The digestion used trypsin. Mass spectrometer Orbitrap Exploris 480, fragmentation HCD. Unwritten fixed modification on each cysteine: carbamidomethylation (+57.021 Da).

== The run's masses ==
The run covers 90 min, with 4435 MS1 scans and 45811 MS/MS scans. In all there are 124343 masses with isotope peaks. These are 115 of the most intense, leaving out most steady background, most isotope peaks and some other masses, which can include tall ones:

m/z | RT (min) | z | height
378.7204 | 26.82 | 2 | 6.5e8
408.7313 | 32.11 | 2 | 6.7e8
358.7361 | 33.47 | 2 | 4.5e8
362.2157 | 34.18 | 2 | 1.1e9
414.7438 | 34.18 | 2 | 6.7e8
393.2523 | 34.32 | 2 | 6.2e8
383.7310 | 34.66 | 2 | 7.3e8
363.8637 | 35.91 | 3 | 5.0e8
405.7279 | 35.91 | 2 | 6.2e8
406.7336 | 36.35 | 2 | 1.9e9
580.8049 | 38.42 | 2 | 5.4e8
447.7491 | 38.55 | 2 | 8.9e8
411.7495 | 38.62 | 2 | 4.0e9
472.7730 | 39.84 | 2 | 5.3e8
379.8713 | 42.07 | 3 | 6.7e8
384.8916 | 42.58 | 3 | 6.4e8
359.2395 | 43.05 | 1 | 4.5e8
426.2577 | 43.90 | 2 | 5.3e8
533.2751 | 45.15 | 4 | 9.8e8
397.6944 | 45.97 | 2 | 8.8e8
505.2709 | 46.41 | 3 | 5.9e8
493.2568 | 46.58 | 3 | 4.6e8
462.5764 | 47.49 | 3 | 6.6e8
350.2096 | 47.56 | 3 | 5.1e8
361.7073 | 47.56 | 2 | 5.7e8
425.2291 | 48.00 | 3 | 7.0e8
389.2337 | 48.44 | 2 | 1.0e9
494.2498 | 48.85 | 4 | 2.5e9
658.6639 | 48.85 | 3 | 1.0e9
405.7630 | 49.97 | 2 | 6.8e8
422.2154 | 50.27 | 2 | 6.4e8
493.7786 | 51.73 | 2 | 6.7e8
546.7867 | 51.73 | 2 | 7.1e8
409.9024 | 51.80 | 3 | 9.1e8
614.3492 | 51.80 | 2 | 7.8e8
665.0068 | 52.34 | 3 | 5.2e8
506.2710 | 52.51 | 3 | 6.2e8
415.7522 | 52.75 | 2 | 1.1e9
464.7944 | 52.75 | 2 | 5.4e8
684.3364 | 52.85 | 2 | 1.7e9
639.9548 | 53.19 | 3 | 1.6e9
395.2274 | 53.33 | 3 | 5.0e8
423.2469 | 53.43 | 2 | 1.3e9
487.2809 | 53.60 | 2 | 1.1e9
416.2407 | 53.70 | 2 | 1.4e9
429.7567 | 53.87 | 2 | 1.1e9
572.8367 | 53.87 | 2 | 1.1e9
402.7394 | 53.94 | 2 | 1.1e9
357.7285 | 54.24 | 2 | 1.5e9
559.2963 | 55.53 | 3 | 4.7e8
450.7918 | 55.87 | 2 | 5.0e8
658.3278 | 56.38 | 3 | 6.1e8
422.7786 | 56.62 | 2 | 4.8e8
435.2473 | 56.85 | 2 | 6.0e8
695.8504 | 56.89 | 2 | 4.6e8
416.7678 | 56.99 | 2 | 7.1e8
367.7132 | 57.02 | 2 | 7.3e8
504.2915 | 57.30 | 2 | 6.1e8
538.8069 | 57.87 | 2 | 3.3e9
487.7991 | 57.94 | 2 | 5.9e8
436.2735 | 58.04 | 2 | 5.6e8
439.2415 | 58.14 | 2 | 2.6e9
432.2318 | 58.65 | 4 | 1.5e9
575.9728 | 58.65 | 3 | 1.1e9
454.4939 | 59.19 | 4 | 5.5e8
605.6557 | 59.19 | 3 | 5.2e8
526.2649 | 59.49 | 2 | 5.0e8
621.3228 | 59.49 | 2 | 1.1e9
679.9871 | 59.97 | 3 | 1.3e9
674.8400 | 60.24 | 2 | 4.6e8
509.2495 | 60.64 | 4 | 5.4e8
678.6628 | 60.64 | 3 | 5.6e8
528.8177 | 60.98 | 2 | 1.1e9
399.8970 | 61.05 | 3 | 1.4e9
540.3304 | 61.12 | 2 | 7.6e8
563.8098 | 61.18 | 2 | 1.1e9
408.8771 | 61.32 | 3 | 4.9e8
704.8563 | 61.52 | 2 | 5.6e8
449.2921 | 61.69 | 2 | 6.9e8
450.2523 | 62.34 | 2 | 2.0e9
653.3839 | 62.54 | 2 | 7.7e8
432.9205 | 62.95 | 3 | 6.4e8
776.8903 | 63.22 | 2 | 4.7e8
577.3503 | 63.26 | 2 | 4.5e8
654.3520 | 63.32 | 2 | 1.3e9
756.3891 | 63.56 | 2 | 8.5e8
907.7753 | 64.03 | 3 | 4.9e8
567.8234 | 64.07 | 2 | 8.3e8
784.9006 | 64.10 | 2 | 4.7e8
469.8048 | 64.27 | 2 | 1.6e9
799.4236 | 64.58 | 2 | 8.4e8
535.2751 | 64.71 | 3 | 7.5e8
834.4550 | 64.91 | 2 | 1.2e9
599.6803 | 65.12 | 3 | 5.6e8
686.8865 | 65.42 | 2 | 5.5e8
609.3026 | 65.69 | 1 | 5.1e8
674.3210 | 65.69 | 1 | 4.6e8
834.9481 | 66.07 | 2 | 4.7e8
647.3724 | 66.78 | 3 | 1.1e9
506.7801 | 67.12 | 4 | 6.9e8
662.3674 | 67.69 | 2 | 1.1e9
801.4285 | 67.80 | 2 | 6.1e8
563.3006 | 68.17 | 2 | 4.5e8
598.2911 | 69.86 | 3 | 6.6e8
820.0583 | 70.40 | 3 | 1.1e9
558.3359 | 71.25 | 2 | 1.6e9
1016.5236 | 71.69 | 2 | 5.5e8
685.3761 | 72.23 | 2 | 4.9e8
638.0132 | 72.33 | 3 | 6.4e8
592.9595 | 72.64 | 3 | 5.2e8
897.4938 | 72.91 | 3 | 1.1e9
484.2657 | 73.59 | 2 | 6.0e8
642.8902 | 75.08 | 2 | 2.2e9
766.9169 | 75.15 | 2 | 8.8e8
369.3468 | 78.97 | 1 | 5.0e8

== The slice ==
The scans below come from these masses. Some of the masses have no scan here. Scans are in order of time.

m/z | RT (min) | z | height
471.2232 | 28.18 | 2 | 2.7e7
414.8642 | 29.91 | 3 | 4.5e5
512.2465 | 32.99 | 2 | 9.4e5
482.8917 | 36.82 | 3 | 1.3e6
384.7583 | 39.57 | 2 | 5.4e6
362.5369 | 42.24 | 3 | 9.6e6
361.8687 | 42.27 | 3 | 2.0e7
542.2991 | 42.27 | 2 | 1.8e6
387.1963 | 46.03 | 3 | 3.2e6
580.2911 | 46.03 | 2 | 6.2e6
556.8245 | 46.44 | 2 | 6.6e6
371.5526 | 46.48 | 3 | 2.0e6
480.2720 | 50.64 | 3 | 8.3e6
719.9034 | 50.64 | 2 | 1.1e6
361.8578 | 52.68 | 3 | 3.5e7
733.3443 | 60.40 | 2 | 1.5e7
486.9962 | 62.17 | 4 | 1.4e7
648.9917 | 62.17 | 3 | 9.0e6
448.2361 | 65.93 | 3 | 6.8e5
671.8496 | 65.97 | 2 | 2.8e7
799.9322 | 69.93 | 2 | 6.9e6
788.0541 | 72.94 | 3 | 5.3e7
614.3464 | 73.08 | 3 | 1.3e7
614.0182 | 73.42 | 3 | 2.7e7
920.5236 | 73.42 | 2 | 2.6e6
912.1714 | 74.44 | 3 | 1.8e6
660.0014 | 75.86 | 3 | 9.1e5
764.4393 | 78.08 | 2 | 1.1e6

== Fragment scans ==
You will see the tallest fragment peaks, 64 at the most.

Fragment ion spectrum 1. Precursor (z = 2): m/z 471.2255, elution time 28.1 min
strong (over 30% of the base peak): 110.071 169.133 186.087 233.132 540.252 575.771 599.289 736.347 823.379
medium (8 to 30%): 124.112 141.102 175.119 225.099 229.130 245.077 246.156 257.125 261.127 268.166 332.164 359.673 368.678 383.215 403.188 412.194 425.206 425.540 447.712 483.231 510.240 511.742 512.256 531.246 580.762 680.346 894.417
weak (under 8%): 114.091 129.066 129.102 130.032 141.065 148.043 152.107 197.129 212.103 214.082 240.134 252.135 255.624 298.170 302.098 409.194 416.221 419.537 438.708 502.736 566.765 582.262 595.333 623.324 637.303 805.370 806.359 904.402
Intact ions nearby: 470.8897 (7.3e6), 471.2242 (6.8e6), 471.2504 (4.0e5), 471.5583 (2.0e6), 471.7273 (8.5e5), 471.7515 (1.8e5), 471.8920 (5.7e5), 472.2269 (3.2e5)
Proposed peptide: none found
Some peaks fit a peptide that may have been co-isolated: M(+15.99)IAGGAASHSEHAR (3+), giving 175.119 = y1, 246.156 = y2, 261.127 = b2, 332.164 = b3, 383.215 = y3, 512.256 = y4, 599.289 = y5, 736.347 = y6, 823.379 = y7, 894.417 = y8

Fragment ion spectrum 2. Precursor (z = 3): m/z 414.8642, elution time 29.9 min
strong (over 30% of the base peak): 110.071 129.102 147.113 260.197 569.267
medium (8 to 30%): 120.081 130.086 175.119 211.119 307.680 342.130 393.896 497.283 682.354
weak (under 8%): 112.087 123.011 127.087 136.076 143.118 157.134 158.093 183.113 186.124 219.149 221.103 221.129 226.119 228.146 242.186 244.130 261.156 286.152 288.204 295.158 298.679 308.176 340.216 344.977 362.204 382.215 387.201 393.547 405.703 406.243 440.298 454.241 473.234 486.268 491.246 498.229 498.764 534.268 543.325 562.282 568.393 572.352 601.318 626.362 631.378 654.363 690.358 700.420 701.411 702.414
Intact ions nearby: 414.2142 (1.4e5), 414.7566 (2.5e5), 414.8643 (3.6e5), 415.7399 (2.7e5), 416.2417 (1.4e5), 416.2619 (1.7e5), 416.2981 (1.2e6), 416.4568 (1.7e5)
Proposed peptide: FREM(+15.99)TAETNK
Estimated confidence: high
Ions assigned: 112.087 = imm R-NH3, 120.081 = imm F, 129.102 = y1-H2O, 130.086 = y1-NH3, 147.113 = y1, 244.130 = y2-NH3, 261.156 = y2, 362.204 = y3, 473.234 = y4-H2O, 491.246 = y4, 562.282 = y5

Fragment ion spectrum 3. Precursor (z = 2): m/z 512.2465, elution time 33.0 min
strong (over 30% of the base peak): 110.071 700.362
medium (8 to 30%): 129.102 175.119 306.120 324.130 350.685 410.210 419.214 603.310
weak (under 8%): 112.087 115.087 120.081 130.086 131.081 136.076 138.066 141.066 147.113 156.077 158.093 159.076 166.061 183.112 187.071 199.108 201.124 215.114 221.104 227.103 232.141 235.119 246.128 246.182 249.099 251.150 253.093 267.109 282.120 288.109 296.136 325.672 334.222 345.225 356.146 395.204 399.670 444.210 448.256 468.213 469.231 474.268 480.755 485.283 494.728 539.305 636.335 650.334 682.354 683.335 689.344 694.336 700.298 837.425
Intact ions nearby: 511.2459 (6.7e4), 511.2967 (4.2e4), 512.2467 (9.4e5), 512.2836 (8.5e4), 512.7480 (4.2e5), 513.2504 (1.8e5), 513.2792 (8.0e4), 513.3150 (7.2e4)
Proposed peptide: unidentified

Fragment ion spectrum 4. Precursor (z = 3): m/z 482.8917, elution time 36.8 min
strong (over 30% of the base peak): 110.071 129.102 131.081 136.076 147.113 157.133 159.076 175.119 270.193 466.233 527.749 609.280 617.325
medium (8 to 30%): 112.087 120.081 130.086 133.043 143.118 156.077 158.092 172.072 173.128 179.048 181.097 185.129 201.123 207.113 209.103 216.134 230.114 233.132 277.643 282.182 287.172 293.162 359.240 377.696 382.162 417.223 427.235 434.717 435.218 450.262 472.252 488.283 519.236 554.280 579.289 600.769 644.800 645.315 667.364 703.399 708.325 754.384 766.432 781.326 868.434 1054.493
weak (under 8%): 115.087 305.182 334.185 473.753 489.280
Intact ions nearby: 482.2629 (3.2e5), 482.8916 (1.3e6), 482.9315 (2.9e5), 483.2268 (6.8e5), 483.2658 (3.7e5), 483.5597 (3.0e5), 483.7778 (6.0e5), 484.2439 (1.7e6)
Proposed peptide: SAAYGENHEEIAR
Estimated confidence: very high
Ions assigned: 110.071 = imm H, 112.087 = imm R-NH3, 131.081 = a2, 136.076 = imm Y, 157.133 = int. IA-CO, 158.092 = y1-NH3, 159.076 = b2, 175.119 = y1, 185.129 = int. IA, 230.114 = b3, 359.240 = y3, 377.696 = y6++, 434.717 = y7++, 435.218 = y7++ M+1, 488.283 = y4, 519.236 = y9-NH3++, 527.749 = y9++, 600.769 = y10-NH3++, 609.280 = y10++, 617.325 = y5, 644.800 = y11++, 754.384 = y6, 868.434 = y7, 1054.493 = y9

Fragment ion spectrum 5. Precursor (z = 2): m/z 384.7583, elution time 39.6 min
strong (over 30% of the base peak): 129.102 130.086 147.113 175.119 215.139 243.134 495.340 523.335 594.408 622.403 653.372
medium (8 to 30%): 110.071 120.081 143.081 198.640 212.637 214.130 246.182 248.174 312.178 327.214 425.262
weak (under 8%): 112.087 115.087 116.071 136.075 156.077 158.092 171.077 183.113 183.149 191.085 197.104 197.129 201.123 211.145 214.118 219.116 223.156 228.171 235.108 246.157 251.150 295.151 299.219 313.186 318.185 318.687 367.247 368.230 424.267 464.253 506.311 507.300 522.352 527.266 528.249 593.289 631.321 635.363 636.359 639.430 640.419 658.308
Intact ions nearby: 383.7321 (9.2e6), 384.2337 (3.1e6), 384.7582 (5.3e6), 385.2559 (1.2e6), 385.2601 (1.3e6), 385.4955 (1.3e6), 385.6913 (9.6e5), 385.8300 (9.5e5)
Proposed peptide: GRLPVVK
Estimated confidence: very high
Ions assigned: 112.087 = imm R-NH3, 129.102 = y1-H2O, 130.086 = y1-NH3, 147.113 = y1, 197.104 = b2-NH3, 212.637 = b4++, 214.130 = b2, 228.171 = y2-H2O, 246.182 = y2, 299.219 = a3, 327.214 = b3, 367.247 = int. RLP, 424.267 = b4, 495.340 = a5, 506.311 = b5-NH3, 523.335 = b5, 594.408 = a6, 622.403 = b6

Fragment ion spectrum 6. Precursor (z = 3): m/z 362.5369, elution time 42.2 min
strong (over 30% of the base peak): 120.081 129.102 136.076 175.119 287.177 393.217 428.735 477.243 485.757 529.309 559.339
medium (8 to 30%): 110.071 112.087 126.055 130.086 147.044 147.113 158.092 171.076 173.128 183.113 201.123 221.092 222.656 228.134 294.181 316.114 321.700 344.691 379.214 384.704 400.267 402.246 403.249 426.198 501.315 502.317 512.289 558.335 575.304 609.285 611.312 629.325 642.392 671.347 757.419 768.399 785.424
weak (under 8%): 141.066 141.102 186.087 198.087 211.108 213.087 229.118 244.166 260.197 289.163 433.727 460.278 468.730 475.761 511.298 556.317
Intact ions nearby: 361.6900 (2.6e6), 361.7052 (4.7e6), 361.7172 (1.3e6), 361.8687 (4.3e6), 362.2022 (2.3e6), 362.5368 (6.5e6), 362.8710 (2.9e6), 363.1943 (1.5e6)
Proposed peptide: INAPDELRR isolated at M+2
Estimated confidence: very high
Ions assigned: 112.087 = imm R-NH3, 158.092 = y1-NH3, 175.119 = y1, 211.108 = b2-NH3, 222.656 = y3++, 228.134 = b2, 287.177 = y4++, 344.691 = y5++, 384.704 = y6-NH3++, 393.217 = y6++, 428.735 = y7++, 477.243 = y8-NH3++, 485.757 = y8++, 556.317 = y4-NH3, 611.312 = int. PDELR, 671.347 = y5-NH3, 768.399 = y6-NH3, 785.424 = y6

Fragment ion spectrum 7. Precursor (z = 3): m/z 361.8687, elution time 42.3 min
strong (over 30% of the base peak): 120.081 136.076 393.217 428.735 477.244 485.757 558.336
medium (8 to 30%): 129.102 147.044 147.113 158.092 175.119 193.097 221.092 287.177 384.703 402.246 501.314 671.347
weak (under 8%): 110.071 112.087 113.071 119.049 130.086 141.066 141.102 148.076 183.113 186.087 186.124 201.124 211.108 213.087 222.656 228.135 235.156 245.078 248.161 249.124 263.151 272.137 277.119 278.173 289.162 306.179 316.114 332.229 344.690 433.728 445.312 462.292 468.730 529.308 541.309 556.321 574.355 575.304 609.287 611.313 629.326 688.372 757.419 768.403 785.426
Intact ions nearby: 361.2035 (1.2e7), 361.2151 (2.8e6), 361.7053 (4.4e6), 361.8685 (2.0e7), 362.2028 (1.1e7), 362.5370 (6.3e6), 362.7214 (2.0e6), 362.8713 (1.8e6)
Proposed peptide: INAPDELRR
Estimated confidence: very high
Ions assigned: 112.087 = imm R-NH3, 158.092 = y1-NH3, 175.119 = y1, 211.108 = b2-NH3, 222.656 = y3++, 228.135 = b2, 278.173 = y4-H2O++, 287.177 = y4++, 344.690 = y5++, 384.703 = y6-NH3++, 393.217 = y6++, 428.735 = y7++, 477.244 = y8-NH3++, 485.757 = y8++, 556.321 = y4-NH3, 611.313 = int. PDELR, 671.347 = y5-NH3, 688.372 = y5, 768.403 = y6-NH3, 785.426 = y6

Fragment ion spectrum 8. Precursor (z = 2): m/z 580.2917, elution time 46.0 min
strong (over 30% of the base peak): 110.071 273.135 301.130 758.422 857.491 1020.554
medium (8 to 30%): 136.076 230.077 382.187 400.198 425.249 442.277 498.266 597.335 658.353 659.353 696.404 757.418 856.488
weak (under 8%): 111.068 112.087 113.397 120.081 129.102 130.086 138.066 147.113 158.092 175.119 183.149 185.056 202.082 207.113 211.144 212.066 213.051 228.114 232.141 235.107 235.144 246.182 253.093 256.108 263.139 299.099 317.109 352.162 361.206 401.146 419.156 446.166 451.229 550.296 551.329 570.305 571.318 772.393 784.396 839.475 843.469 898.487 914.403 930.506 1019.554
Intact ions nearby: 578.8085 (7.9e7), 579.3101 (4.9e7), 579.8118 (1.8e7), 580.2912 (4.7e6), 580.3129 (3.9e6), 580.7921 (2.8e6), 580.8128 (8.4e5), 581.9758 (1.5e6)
Proposed peptide: DNSFVVHDVK
Estimated confidence: very high
Ions assigned: 110.071 = imm H, 120.081 = imm F, 129.102 = y1-H2O, 130.086 = y1-NH3, 147.113 = y1, 202.082 = a2, 212.066 = b2-H2O, 213.051 = b2-NH3, 230.077 = b2, 246.182 = y2, 299.099 = b3-H2O, 317.109 = b3, 352.162 = int. VHD, 361.206 = y3, 446.166 = b4-H2O, 451.229 = int. VVHD, 498.266 = y4, 597.335 = y5, 696.404 = y6, 843.469 = y7, 914.403 = b8, 930.506 = y8

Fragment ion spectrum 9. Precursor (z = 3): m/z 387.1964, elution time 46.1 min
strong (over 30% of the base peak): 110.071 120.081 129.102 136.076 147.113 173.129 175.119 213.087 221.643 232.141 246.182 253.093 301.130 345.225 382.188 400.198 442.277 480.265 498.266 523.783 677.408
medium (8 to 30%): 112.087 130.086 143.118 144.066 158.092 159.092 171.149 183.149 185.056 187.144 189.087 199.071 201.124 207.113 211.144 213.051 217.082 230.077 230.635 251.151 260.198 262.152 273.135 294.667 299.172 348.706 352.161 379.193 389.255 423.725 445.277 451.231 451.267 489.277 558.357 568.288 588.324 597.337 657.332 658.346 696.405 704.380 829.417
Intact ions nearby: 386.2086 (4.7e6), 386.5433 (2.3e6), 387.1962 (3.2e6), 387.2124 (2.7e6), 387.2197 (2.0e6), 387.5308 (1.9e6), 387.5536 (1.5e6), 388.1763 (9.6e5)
Same neutral mass as scan 8, at another charge and at about the same time. Recurring here: that scan's b2, y1, y2, y4, y5 and y6.
Proposed peptide: DNSFVVHDVK
Estimated confidence: very high
Ions assigned: 110.071 = imm H, 120.081 = imm F, 129.102 = y1-H2O, 130.086 = y1-NH3, 147.113 = y1, 213.051 = b2-NH3, 230.077 = b2, 246.182 = y2, 299.172 = y5++, 348.706 = y6++, 352.161 = int. VHD, 451.231 = int. VVHD, 498.266 = y4, 597.337 = y5, 696.405 = y6

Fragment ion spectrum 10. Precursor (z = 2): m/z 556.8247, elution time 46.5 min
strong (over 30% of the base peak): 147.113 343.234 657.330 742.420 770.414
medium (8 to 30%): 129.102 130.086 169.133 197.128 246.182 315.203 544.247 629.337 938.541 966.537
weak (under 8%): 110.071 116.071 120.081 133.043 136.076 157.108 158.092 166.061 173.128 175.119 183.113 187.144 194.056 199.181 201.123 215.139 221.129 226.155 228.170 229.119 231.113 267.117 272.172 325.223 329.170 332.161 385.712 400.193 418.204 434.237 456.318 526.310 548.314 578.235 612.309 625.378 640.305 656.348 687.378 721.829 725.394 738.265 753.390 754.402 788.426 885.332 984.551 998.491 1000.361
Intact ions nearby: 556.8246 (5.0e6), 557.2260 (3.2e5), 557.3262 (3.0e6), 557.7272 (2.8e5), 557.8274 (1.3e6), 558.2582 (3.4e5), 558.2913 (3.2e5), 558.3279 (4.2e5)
Proposed peptide: RGGESGLIPVK
Estimated confidence: very high
Ions assigned: 129.102 = y1-H2O, 130.086 = y1-NH3, 147.113 = y1, 169.133 = int. PV-CO, 197.128 = int. PV, 228.170 = y2-H2O, 246.182 = y2, 325.223 = y3-H2O, 329.170 = b7++, 343.234 = y3, 385.712 = b8++, 400.193 = b4, 434.237 = b9++, 456.318 = y4, 544.247 = b6, 548.314 = parent-NH3++, 629.337 = a7, 640.305 = b7-NH3, 657.330 = b7, 742.420 = a8, 753.390 = b8-NH3, 770.414 = b8, 938.541 = a10, 966.537 = b10

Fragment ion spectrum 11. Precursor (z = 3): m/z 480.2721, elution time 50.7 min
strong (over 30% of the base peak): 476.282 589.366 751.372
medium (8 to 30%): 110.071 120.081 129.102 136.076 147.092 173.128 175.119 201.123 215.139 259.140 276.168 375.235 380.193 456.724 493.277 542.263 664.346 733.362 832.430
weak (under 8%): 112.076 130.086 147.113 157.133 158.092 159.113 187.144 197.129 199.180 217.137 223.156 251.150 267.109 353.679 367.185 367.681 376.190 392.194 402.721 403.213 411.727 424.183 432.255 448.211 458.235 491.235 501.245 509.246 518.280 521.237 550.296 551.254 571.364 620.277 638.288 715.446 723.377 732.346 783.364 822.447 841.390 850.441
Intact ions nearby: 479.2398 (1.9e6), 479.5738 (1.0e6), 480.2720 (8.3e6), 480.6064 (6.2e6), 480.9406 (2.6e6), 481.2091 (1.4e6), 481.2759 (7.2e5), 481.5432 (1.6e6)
Proposed peptide: IEHIGNSVITVTR
Estimated confidence: very high
Ions assigned: 110.071 = imm H, 158.092 = y1-NH3, 173.128 = int. TV-CO, 175.119 = y1, 201.123 = int. TV, 215.139 = a2, 223.156 = int. HI-CO, 251.150 = int. HI, 259.140 = y2-NH3, 267.109 = int. EH, 276.168 = y2, 367.185 = b7-H2O++, 367.681 = b7-NH3++, 375.235 = y3, 376.190 = b7++, 380.193 = b3, 476.282 = y4, 493.277 = b4, 550.296 = b5, 589.366 = y5, 664.346 = b6, 723.377 = a7, 733.362 = b7-H2O, 751.372 = b7, 822.447 = a8, 832.430 = b8-H2O, 850.441 = b8

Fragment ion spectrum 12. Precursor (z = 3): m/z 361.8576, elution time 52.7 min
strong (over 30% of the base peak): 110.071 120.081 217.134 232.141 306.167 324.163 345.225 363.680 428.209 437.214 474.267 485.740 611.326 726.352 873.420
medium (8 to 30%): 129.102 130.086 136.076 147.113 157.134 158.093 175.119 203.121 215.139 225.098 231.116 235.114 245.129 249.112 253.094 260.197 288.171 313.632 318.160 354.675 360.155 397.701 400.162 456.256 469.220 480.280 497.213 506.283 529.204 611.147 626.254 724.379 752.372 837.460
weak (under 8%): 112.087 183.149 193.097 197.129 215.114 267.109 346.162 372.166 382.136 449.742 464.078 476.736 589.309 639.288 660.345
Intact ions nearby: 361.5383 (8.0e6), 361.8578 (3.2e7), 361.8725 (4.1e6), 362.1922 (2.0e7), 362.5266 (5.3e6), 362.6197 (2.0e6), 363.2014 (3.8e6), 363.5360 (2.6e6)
Proposed peptide: LPFDHELGR
Estimated confidence: very high
Ions assigned: 110.071 = imm H, 112.087 = imm R-NH3, 120.081 = imm F, 158.093 = y1-NH3, 175.119 = y1, 183.149 = a2, 215.114 = y2-NH3, 217.134 = int. PF-CO, 225.098 = int. DH-CO, 232.141 = y2, 245.129 = int. PF, 253.094 = int. DH, 267.109 = int. HE, 306.167 = y5++, 324.163 = y8+++, 345.225 = y3, 354.675 = y6-H2O++, 360.155 = int. PFD, 363.680 = y6++, 382.136 = int. DHE, 400.162 = int. FDH, 428.209 = y7-H2O++, 437.214 = y7++, 456.256 = y4-H2O, 474.267 = y4, 476.736 = y8-H2O++, 485.740 = y8++, 497.213 = int. PFDH, 529.204 = int. FDHE, 611.326 = y5, 626.254 = int. PFDHE, 726.352 = y6, 873.420 = y7

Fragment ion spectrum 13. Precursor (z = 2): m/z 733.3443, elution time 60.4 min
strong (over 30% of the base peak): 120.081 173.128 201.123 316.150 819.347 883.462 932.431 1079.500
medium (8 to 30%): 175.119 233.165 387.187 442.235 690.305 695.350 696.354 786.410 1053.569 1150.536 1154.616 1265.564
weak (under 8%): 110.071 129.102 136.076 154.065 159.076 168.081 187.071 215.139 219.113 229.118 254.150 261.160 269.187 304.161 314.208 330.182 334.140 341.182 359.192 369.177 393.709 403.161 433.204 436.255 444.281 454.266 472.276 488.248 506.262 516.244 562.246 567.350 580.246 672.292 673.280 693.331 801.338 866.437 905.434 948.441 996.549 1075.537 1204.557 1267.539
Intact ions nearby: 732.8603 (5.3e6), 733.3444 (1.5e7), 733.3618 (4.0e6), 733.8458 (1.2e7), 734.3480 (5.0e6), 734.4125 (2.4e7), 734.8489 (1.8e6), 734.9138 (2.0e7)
Proposed peptide: SLDAFLEQEEER
Estimated confidence: very high
Ions assigned: 120.081 = imm F, 159.076 = int. DA-CO, 173.128 = a2, 175.119 = y1, 187.071 = int. DA, 201.123 = b2, 219.113 = int. AF, 229.118 = int. LD, 233.165 = int. FL-CO, 261.160 = int. FL, 304.161 = y2, 316.150 = b3, 334.140 = int. DAF, 359.192 = a4, 369.177 = b4-H2O, 387.187 = b4, 433.204 = y3, 516.244 = b5-H2O, 562.246 = y4, 672.292 = y5-H2O, 673.280 = y5-NH3, 690.305 = y5, 801.338 = y6-H2O, 819.347 = y6, 932.431 = y7, 1079.500 = y8, 1150.536 = y9, 1265.564 = y10

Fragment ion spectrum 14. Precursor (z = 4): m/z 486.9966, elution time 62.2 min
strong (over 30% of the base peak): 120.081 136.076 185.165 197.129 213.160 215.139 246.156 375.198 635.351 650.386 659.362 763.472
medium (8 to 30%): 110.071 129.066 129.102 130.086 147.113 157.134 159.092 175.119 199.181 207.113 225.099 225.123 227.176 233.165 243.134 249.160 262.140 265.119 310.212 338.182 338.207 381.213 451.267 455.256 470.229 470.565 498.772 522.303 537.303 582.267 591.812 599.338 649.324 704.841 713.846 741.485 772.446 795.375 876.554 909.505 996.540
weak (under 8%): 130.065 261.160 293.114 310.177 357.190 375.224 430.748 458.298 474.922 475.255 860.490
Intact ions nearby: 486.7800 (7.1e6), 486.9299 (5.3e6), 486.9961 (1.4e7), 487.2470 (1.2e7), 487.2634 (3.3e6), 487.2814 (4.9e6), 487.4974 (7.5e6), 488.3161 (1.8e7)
Proposed peptide: EILYEDWSHIHALYR
Estimated confidence: very high
Ions assigned: 110.071 = imm H, 136.076 = imm Y, 159.092 = imm W, 175.119 = y1, 215.139 = a2, 225.123 = b2-H2O, 243.134 = b2, 338.182 = y2, 338.207 = b3-H2O, 451.267 = y3, 455.256 = y7++, 498.772 = y8++, 522.303 = y4, 591.812 = y9++, 649.324 = y10++, 659.362 = y5, 704.841 = y11-H2O++, 713.846 = y11++, 772.446 = y6, 795.375 = y12++, 909.505 = y7, 996.540 = y8

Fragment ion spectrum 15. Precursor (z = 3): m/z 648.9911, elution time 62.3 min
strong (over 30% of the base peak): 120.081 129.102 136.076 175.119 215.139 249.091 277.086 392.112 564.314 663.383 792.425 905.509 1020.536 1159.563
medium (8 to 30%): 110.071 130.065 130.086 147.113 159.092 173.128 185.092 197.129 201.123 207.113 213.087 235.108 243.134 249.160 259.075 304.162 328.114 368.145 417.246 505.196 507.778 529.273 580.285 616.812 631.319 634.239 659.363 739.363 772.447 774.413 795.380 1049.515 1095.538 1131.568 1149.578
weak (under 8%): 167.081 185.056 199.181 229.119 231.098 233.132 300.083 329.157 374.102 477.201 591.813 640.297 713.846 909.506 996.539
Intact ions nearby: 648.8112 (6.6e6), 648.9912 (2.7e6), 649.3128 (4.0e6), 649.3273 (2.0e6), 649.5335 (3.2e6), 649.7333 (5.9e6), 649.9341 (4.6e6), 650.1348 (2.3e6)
Same neutral mass as scan 14, at another charge and at about the same time. Recurring here: that scan's y1, y5, y6, y7, y8, y9++, y11++ and y12++.
Proposed peptide: EILYEDWSHIHALYR
Estimated confidence: very high
Ions assigned: 110.071 = imm H, 136.076 = imm Y, 159.092 = imm W, 175.119 = y1, 215.139 = a2, 243.134 = b2, 591.813 = y9++, 659.363 = y5, 713.846 = y11++, 772.447 = y6, 795.380 = y12++, 909.506 = y7, 996.539 = y8
Probably co-isolated: M(+15.99)EDLEVFIER (2+), giving 277.086 = b2, 304.162 = y2, 392.112 = b3, 417.246 = y3, 505.196 = b4, 564.314 = y4, 634.239 = b5, 663.383 = y5, 792.425 = y6, 905.509 = y7, 1020.536 = y8, 1149.578 = y9

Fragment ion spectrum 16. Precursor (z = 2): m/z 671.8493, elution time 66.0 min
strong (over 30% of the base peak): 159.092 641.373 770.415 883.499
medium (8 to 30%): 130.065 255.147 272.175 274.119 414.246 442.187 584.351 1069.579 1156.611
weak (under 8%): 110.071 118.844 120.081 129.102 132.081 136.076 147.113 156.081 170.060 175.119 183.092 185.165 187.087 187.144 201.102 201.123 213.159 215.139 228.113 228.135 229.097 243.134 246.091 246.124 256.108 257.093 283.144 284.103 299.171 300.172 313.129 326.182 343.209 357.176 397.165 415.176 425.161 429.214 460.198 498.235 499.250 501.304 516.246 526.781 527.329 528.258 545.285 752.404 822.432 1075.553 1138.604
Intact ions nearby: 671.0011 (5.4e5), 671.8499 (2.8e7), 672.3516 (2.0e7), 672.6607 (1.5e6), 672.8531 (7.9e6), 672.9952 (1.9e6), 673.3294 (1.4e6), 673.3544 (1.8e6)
Proposed peptide: WSWIEGGIAAPR
Estimated confidence: very high
Ions assigned: 159.092 = imm W, 175.119 = y1, 215.139 = int. IE-CO, 228.135 = int. GGI, 243.134 = int. IE, 246.124 = a2, 255.147 = y2-NH3, 256.108 = b2-H2O, 272.175 = y2, 274.119 = b2, 299.171 = int. GGIA, 300.172 = int. WI, 326.182 = y3-NH3, 343.209 = y3, 357.176 = int. IEGG, 414.246 = y4, 429.214 = int. WIE, 442.187 = b3-H2O, 460.198 = b3, 516.246 = int. SWIE, 526.781 = y10-NH3++, 527.329 = y5, 584.351 = y6, 641.373 = y7, 752.404 = y8-H2O, 770.415 = y8, 883.499 = y9, 1069.579 = y10, 1138.604 = y11-H2O, 1156.611 = y11

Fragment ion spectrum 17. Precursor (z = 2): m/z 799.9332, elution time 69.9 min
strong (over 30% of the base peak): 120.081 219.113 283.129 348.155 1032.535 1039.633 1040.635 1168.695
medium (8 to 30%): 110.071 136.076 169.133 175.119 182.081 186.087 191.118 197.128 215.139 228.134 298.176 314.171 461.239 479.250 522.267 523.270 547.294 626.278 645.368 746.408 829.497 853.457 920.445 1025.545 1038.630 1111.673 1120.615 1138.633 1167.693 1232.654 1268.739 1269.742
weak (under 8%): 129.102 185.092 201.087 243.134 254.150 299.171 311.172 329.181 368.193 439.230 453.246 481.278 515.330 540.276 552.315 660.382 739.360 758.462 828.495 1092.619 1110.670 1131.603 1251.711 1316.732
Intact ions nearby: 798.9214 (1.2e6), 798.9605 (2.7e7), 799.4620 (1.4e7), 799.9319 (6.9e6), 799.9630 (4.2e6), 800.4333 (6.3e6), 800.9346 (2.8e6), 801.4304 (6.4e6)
Proposed peptide: FAELLAAHPGLPVTY
Estimated confidence: very high
Ions assigned: 110.071 = imm H, 120.081 = imm F, 136.076 = imm Y, 182.081 = y1, 191.118 = a2, 219.113 = b2, 283.129 = y2, 298.176 = int. PVT, 314.171 = int. AEL, 348.155 = b3, 461.239 = b4, 479.250 = y4, 746.408 = y7, 853.457 = b8, 1025.545 = y10, 1092.619 = a11, 1120.615 = b11, 1138.633 = y11, 1251.711 = y12, 1316.732 = b13

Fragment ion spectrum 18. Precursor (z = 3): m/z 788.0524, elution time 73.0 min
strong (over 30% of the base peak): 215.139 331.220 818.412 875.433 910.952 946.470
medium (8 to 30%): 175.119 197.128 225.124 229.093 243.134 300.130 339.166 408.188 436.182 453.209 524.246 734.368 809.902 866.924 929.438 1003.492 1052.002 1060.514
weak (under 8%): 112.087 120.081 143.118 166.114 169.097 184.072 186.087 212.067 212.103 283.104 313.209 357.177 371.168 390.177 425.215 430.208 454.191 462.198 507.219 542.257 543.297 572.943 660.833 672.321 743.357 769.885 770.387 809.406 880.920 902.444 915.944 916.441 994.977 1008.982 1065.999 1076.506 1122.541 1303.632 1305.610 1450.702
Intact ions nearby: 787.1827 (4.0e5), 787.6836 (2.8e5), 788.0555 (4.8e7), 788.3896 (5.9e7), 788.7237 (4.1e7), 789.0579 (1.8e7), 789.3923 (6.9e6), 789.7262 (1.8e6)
Proposed peptide: ELNNAANPAFNLFWAGWDRR
Estimated confidence: very high
Ions assigned: 112.087 = imm R-NH3, 120.081 = imm F, 166.114 = y2++, 169.097 = int. PA, 175.119 = y1, 186.087 = int. NA, 212.103 = int. NP, 215.139 = a2, 225.124 = b2-H2O, 229.093 = int. NN, 243.134 = b2, 300.130 = int. NNA, 313.209 = y2-H2O, 331.220 = y2, 339.166 = b3-H2O, 357.177 = b3, 371.168 = int. NNAA, 430.208 = int. NPAF, 453.209 = b4-H2O, 454.191 = b4-NH3, 524.246 = b5-H2O, 542.257 = b5, 660.833 = y10++, 672.321 = y5-NH3, 734.368 = y11++, 743.357 = y6-NH3, 769.885 = y12++, 770.387 = y12++ M+1, 809.406 = y13-H2O++, 809.902 = y13-NH3++, 818.412 = y13++, 866.924 = y14-NH3++, 875.433 = y14++, 902.444 = y15-NH3++, 910.952 = y15++, 929.438 = y7-NH3, 946.470 = y7, 994.977 = y17-NH3++, 1003.492 = y17++, 1052.002 = y18-NH3++, 1060.514 = y18++, 1076.506 = y8-NH3, 1303.632 = y10-NH3, 1450.702 = y11-NH3

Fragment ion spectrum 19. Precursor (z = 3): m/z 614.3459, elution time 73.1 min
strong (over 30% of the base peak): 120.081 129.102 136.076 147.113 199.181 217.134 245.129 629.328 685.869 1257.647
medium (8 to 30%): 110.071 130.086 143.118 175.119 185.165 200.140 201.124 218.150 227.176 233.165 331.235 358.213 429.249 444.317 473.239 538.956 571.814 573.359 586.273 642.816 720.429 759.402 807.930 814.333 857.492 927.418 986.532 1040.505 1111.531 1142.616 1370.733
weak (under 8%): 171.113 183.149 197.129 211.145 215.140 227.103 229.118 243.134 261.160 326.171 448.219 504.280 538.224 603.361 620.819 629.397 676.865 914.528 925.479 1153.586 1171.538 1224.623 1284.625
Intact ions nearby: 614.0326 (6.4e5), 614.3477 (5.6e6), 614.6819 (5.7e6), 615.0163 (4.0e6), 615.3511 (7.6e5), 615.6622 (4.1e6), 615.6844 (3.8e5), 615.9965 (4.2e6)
Proposed peptide: ILPFLN(+0.98)GVEHFEILAK
Estimated confidence: very high
Ions assigned: 110.071 = imm H, 120.081 = imm F, 129.102 = y1-H2O, 130.086 = y1-NH3, 147.113 = y1, 183.149 = int. LP-CO, 199.181 = a2, 200.140 = y2-H2O, 201.124 = y2-NH3, 211.145 = int. LP, 215.140 = int. EI-CO, 217.134 = int. PF-CO, 218.150 = y2, 227.176 = b2, 229.118 = int. LN(+0.98), 233.165 = int. FL-CO, 243.134 = int. EI, 245.129 = int. PF, 261.160 = int. FL, 331.235 = y3, 358.213 = int. LPF, 429.249 = y7++, 444.317 = y4, 473.239 = int. PFLN(+0.98), 538.956 = y14+++, 571.814 = y10++, 573.359 = y5, 620.819 = y11-NH3++, 629.328 = y11++, 676.865 = y12-H2O++, 685.869 = y12++, 720.429 = y6, 759.402 = y13++, 807.930 = y14++, 857.492 = y7, 986.532 = y8, 1142.616 = y10, 1257.647 = y11, 1370.733 = y12

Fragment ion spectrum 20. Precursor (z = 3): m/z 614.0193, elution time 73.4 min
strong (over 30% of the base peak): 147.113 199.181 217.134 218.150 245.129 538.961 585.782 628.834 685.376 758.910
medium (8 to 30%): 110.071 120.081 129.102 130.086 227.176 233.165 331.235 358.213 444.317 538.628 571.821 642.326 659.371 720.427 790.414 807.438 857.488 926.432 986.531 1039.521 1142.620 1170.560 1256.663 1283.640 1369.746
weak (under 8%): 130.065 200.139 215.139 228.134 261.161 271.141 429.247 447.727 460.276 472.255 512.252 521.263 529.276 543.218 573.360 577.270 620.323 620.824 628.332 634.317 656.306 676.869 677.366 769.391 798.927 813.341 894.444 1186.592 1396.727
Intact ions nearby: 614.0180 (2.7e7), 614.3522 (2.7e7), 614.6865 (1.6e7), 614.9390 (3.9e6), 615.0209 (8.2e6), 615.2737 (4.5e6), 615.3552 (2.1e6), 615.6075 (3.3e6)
Compared with scan 19, this peptide measures about 0.98 Da lighter. Shared peaks include that scan's y3, y4, y5, y6, y7, y7++, y8 and y10. Shifted by that mass, divided by the ion's charge: that scan's y11 to 1256.663, y11++ to 628.834, y12 to 1369.746, y12++ to 685.376, y13++ to 758.910.
Proposed peptide: ILPFLNGVEHFEILAK
Estimated confidence: very high
Ions assigned: 110.071 = imm H, 120.081 = imm F, 129.102 = y1-H2O, 130.086 = y1-NH3, 147.113 = y1, 199.181 = a2, 200.139 = y2-H2O, 217.134 = int. PF-CO, 218.150 = y2, 227.176 = b2, 228.134 = int. LN, 233.165 = int. FL-CO, 245.129 = int. PF, 261.161 = int. FL, 271.141 = int. NGV, 331.235 = y3, 358.213 = int. LPF, 429.247 = y7++, 444.317 = y4, 472.255 = int. PFLN, 529.276 = int. PFLNG, 538.628 = y14+++, 538.961 = y14+++ M+1, 543.218 = int. EHFE, 573.360 = y5, 620.323 = y11-NH3++, 620.824 = y11-NH3++ M+1, 628.834 = y11++, 676.869 = y12-NH3++, 677.366 = y12-NH3++ M+1, 685.376 = y12++, 720.427 = y6, 758.910 = y13++, 798.927 = y14-NH3++, 807.438 = y14++, 857.488 = y7, 986.531 = y8, 1142.620 = y10, 1256.663 = y11, 1369.746 = y12, 1396.727 = b12

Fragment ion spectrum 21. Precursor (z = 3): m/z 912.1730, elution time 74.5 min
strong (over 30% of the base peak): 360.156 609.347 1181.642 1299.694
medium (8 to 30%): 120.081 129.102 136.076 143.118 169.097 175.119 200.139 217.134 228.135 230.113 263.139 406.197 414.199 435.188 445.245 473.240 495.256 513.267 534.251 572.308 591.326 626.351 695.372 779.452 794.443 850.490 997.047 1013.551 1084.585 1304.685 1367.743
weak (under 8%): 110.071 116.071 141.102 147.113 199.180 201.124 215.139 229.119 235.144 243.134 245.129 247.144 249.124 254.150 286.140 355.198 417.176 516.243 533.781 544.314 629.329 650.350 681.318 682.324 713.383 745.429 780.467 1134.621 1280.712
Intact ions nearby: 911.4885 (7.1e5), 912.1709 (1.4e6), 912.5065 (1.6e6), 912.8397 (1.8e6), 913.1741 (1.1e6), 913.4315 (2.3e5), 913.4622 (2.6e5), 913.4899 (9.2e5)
Proposed peptide: GIPFDIVPGVTSAISVPAYAGIPVTHR
Estimated confidence: high
Ions assigned: 110.071 = imm H, 120.081 = imm F, 136.076 = imm Y, 143.118 = a2, 175.119 = y1, 254.150 = int. VPG, 355.198 = int. PGVT, 360.156 = int. PFD, 473.240 = int. IPFD, 513.267 = int. PGVTSA, 572.308 = int. PFDIV, 591.326 = y11++, 609.347 = y5, 779.452 = y7, 850.490 = y8, 997.047 = y20++, 1013.551 = y9, 1084.585 = y10, 1181.642 = y11, 1280.712 = y12, 1367.743 = parent++

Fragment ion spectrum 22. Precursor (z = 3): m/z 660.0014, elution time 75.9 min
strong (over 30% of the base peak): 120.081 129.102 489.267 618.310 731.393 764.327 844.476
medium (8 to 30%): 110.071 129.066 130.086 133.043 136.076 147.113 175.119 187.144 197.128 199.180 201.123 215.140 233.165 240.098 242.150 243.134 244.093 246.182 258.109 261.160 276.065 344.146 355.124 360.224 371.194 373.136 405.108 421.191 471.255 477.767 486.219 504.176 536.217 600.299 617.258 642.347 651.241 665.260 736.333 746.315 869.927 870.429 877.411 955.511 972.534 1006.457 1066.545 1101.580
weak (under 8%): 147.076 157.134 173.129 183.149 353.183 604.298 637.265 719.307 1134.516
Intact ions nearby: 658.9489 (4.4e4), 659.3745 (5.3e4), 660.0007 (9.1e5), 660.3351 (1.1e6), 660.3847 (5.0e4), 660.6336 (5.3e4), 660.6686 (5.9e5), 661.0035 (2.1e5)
Proposed peptide: FLCDEVIEQLLEENVK
Estimated confidence: very high
Ions assigned: 120.081 = imm F, 129.102 = y1-H2O, 130.086 = y1-NH3, 133.043 = imm C(cam), 147.113 = y1, 215.140 = int. IE-CO, 233.165 = a2, 240.098 = int. EQ-H2O, 242.150 = int. QL, 243.134 = int. IE, 244.093 = int. EN, 246.182 = y2, 258.109 = int. EQ, 261.160 = b2, 276.065 = int. CD, 344.146 = int. DEV, 353.183 = int. IEQ-H2O, 355.124 = int. EEN-H2O, 360.224 = y3, 371.194 = int. IEQ, 373.136 = int. EEN, 405.108 = int. CDE, 421.191 = b3, 471.255 = y4-H2O, 477.767 = y8-H2O++, 486.219 = int. LEEN, 489.267 = y4, 504.176 = int. CDEV, 536.217 = b4, 600.299 = y5-H2O, 618.310 = y5, 637.265 = a5, 665.260 = b5, 731.393 = y6, 736.333 = a6, 746.315 = b6-H2O, 764.327 = b6, 844.476 = y7, 877.411 = b7, 955.511 = y8-NH3, 972.534 = y8, 1006.457 = b8, 1101.580 = y9, 1134.516 = b9

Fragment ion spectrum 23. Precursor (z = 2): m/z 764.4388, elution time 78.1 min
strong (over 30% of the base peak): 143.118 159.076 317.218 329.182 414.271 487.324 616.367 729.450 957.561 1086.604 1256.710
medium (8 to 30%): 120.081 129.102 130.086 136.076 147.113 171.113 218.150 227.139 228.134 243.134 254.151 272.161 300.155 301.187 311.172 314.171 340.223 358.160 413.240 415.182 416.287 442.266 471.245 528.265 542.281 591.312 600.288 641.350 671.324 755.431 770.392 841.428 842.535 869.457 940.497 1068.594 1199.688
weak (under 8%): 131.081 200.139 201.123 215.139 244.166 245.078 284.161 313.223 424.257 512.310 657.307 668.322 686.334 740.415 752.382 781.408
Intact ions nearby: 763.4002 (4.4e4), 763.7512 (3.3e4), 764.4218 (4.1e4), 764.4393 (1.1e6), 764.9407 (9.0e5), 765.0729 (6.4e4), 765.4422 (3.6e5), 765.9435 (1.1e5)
Proposed peptide: TGIGIEDILEAVVAK
Estimated confidence: very high
Ions assigned: 129.102 = y1-H2O, 130.086 = y1-NH3, 131.081 = a2, 143.118 = int. GI-CO, 147.113 = y1, 159.076 = b2, 171.113 = int. GI, 200.139 = y2-H2O, 201.123 = y2-NH3, 215.139 = int. IE-CO, 218.150 = y2, 228.134 = int. GIG, 243.134 = int. IE, 244.166 = a3, 245.078 = int. ED, 254.151 = b3-H2O, 272.161 = b3, 300.155 = int. GIE, 301.187 = a4, 311.172 = b4-H2O, 314.171 = int. LEA, 317.218 = y3, 329.182 = b4, 358.160 = int. IED, 413.240 = int. IGIE, 414.271 = a5, 415.182 = int. GIED, 416.287 = y4, 424.257 = b5-H2O, 442.266 = b5, 471.245 = int. IEDI, 487.324 = y5, 616.367 = y6, 668.322 = b7-H2O, 686.334 = b7, 729.450 = y7, 755.431 = parent-H2O++, 781.408 = b8-H2O, 842.535 = y8, 957.561 = y9, 1068.594 = y10-H2O, 1086.604 = y10, 1199.688 = y11, 1256.710 = y12

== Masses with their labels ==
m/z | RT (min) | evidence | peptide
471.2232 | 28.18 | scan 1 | no label
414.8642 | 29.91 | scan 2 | FREM(+15.99)TAETNK
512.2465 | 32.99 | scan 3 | no label
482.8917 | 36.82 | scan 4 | SAAYGENHEEIAR
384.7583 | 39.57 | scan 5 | GRLPVVK
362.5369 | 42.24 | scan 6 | INAPDELRR isolated at M+2
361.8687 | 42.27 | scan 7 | INAPDELRR
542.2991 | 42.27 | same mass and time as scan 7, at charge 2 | INAPDELRR
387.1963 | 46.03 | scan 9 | DNSFVVHDVK
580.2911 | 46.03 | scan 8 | DNSFVVHDVK
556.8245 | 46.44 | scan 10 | RGGESGLIPVK
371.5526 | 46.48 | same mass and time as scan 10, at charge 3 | RGGESGLIPVK
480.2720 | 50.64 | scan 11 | IEHIGNSVITVTR
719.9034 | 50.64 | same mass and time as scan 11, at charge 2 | IEHIGNSVITVTR
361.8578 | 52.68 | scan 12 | LPFDHELGR
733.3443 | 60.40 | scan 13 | SLDAFLEQEEER
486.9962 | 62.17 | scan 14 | EILYEDWSHIHALYR
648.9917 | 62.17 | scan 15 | EILYEDWSHIHALYR
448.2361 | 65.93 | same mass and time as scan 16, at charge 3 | WSWIEGGIAAPR
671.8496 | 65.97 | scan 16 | WSWIEGGIAAPR
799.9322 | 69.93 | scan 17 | FAELLAAHPGLPVTY
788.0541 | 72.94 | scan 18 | ELNNAANPAFNLFWAGWDRR
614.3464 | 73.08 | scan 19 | ILPFLN(+0.98)GVEHFEILAK
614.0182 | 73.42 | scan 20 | ILPFLNGVEHFEILAK
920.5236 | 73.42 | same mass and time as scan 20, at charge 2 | ILPFLNGVEHFEILAK
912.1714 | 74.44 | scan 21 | GIPFDIVPGVTSAISVPAYAGIPVTHR
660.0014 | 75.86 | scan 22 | FLCDEVIEQLLEENVK
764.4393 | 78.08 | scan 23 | TGIGIEDILEAVVAK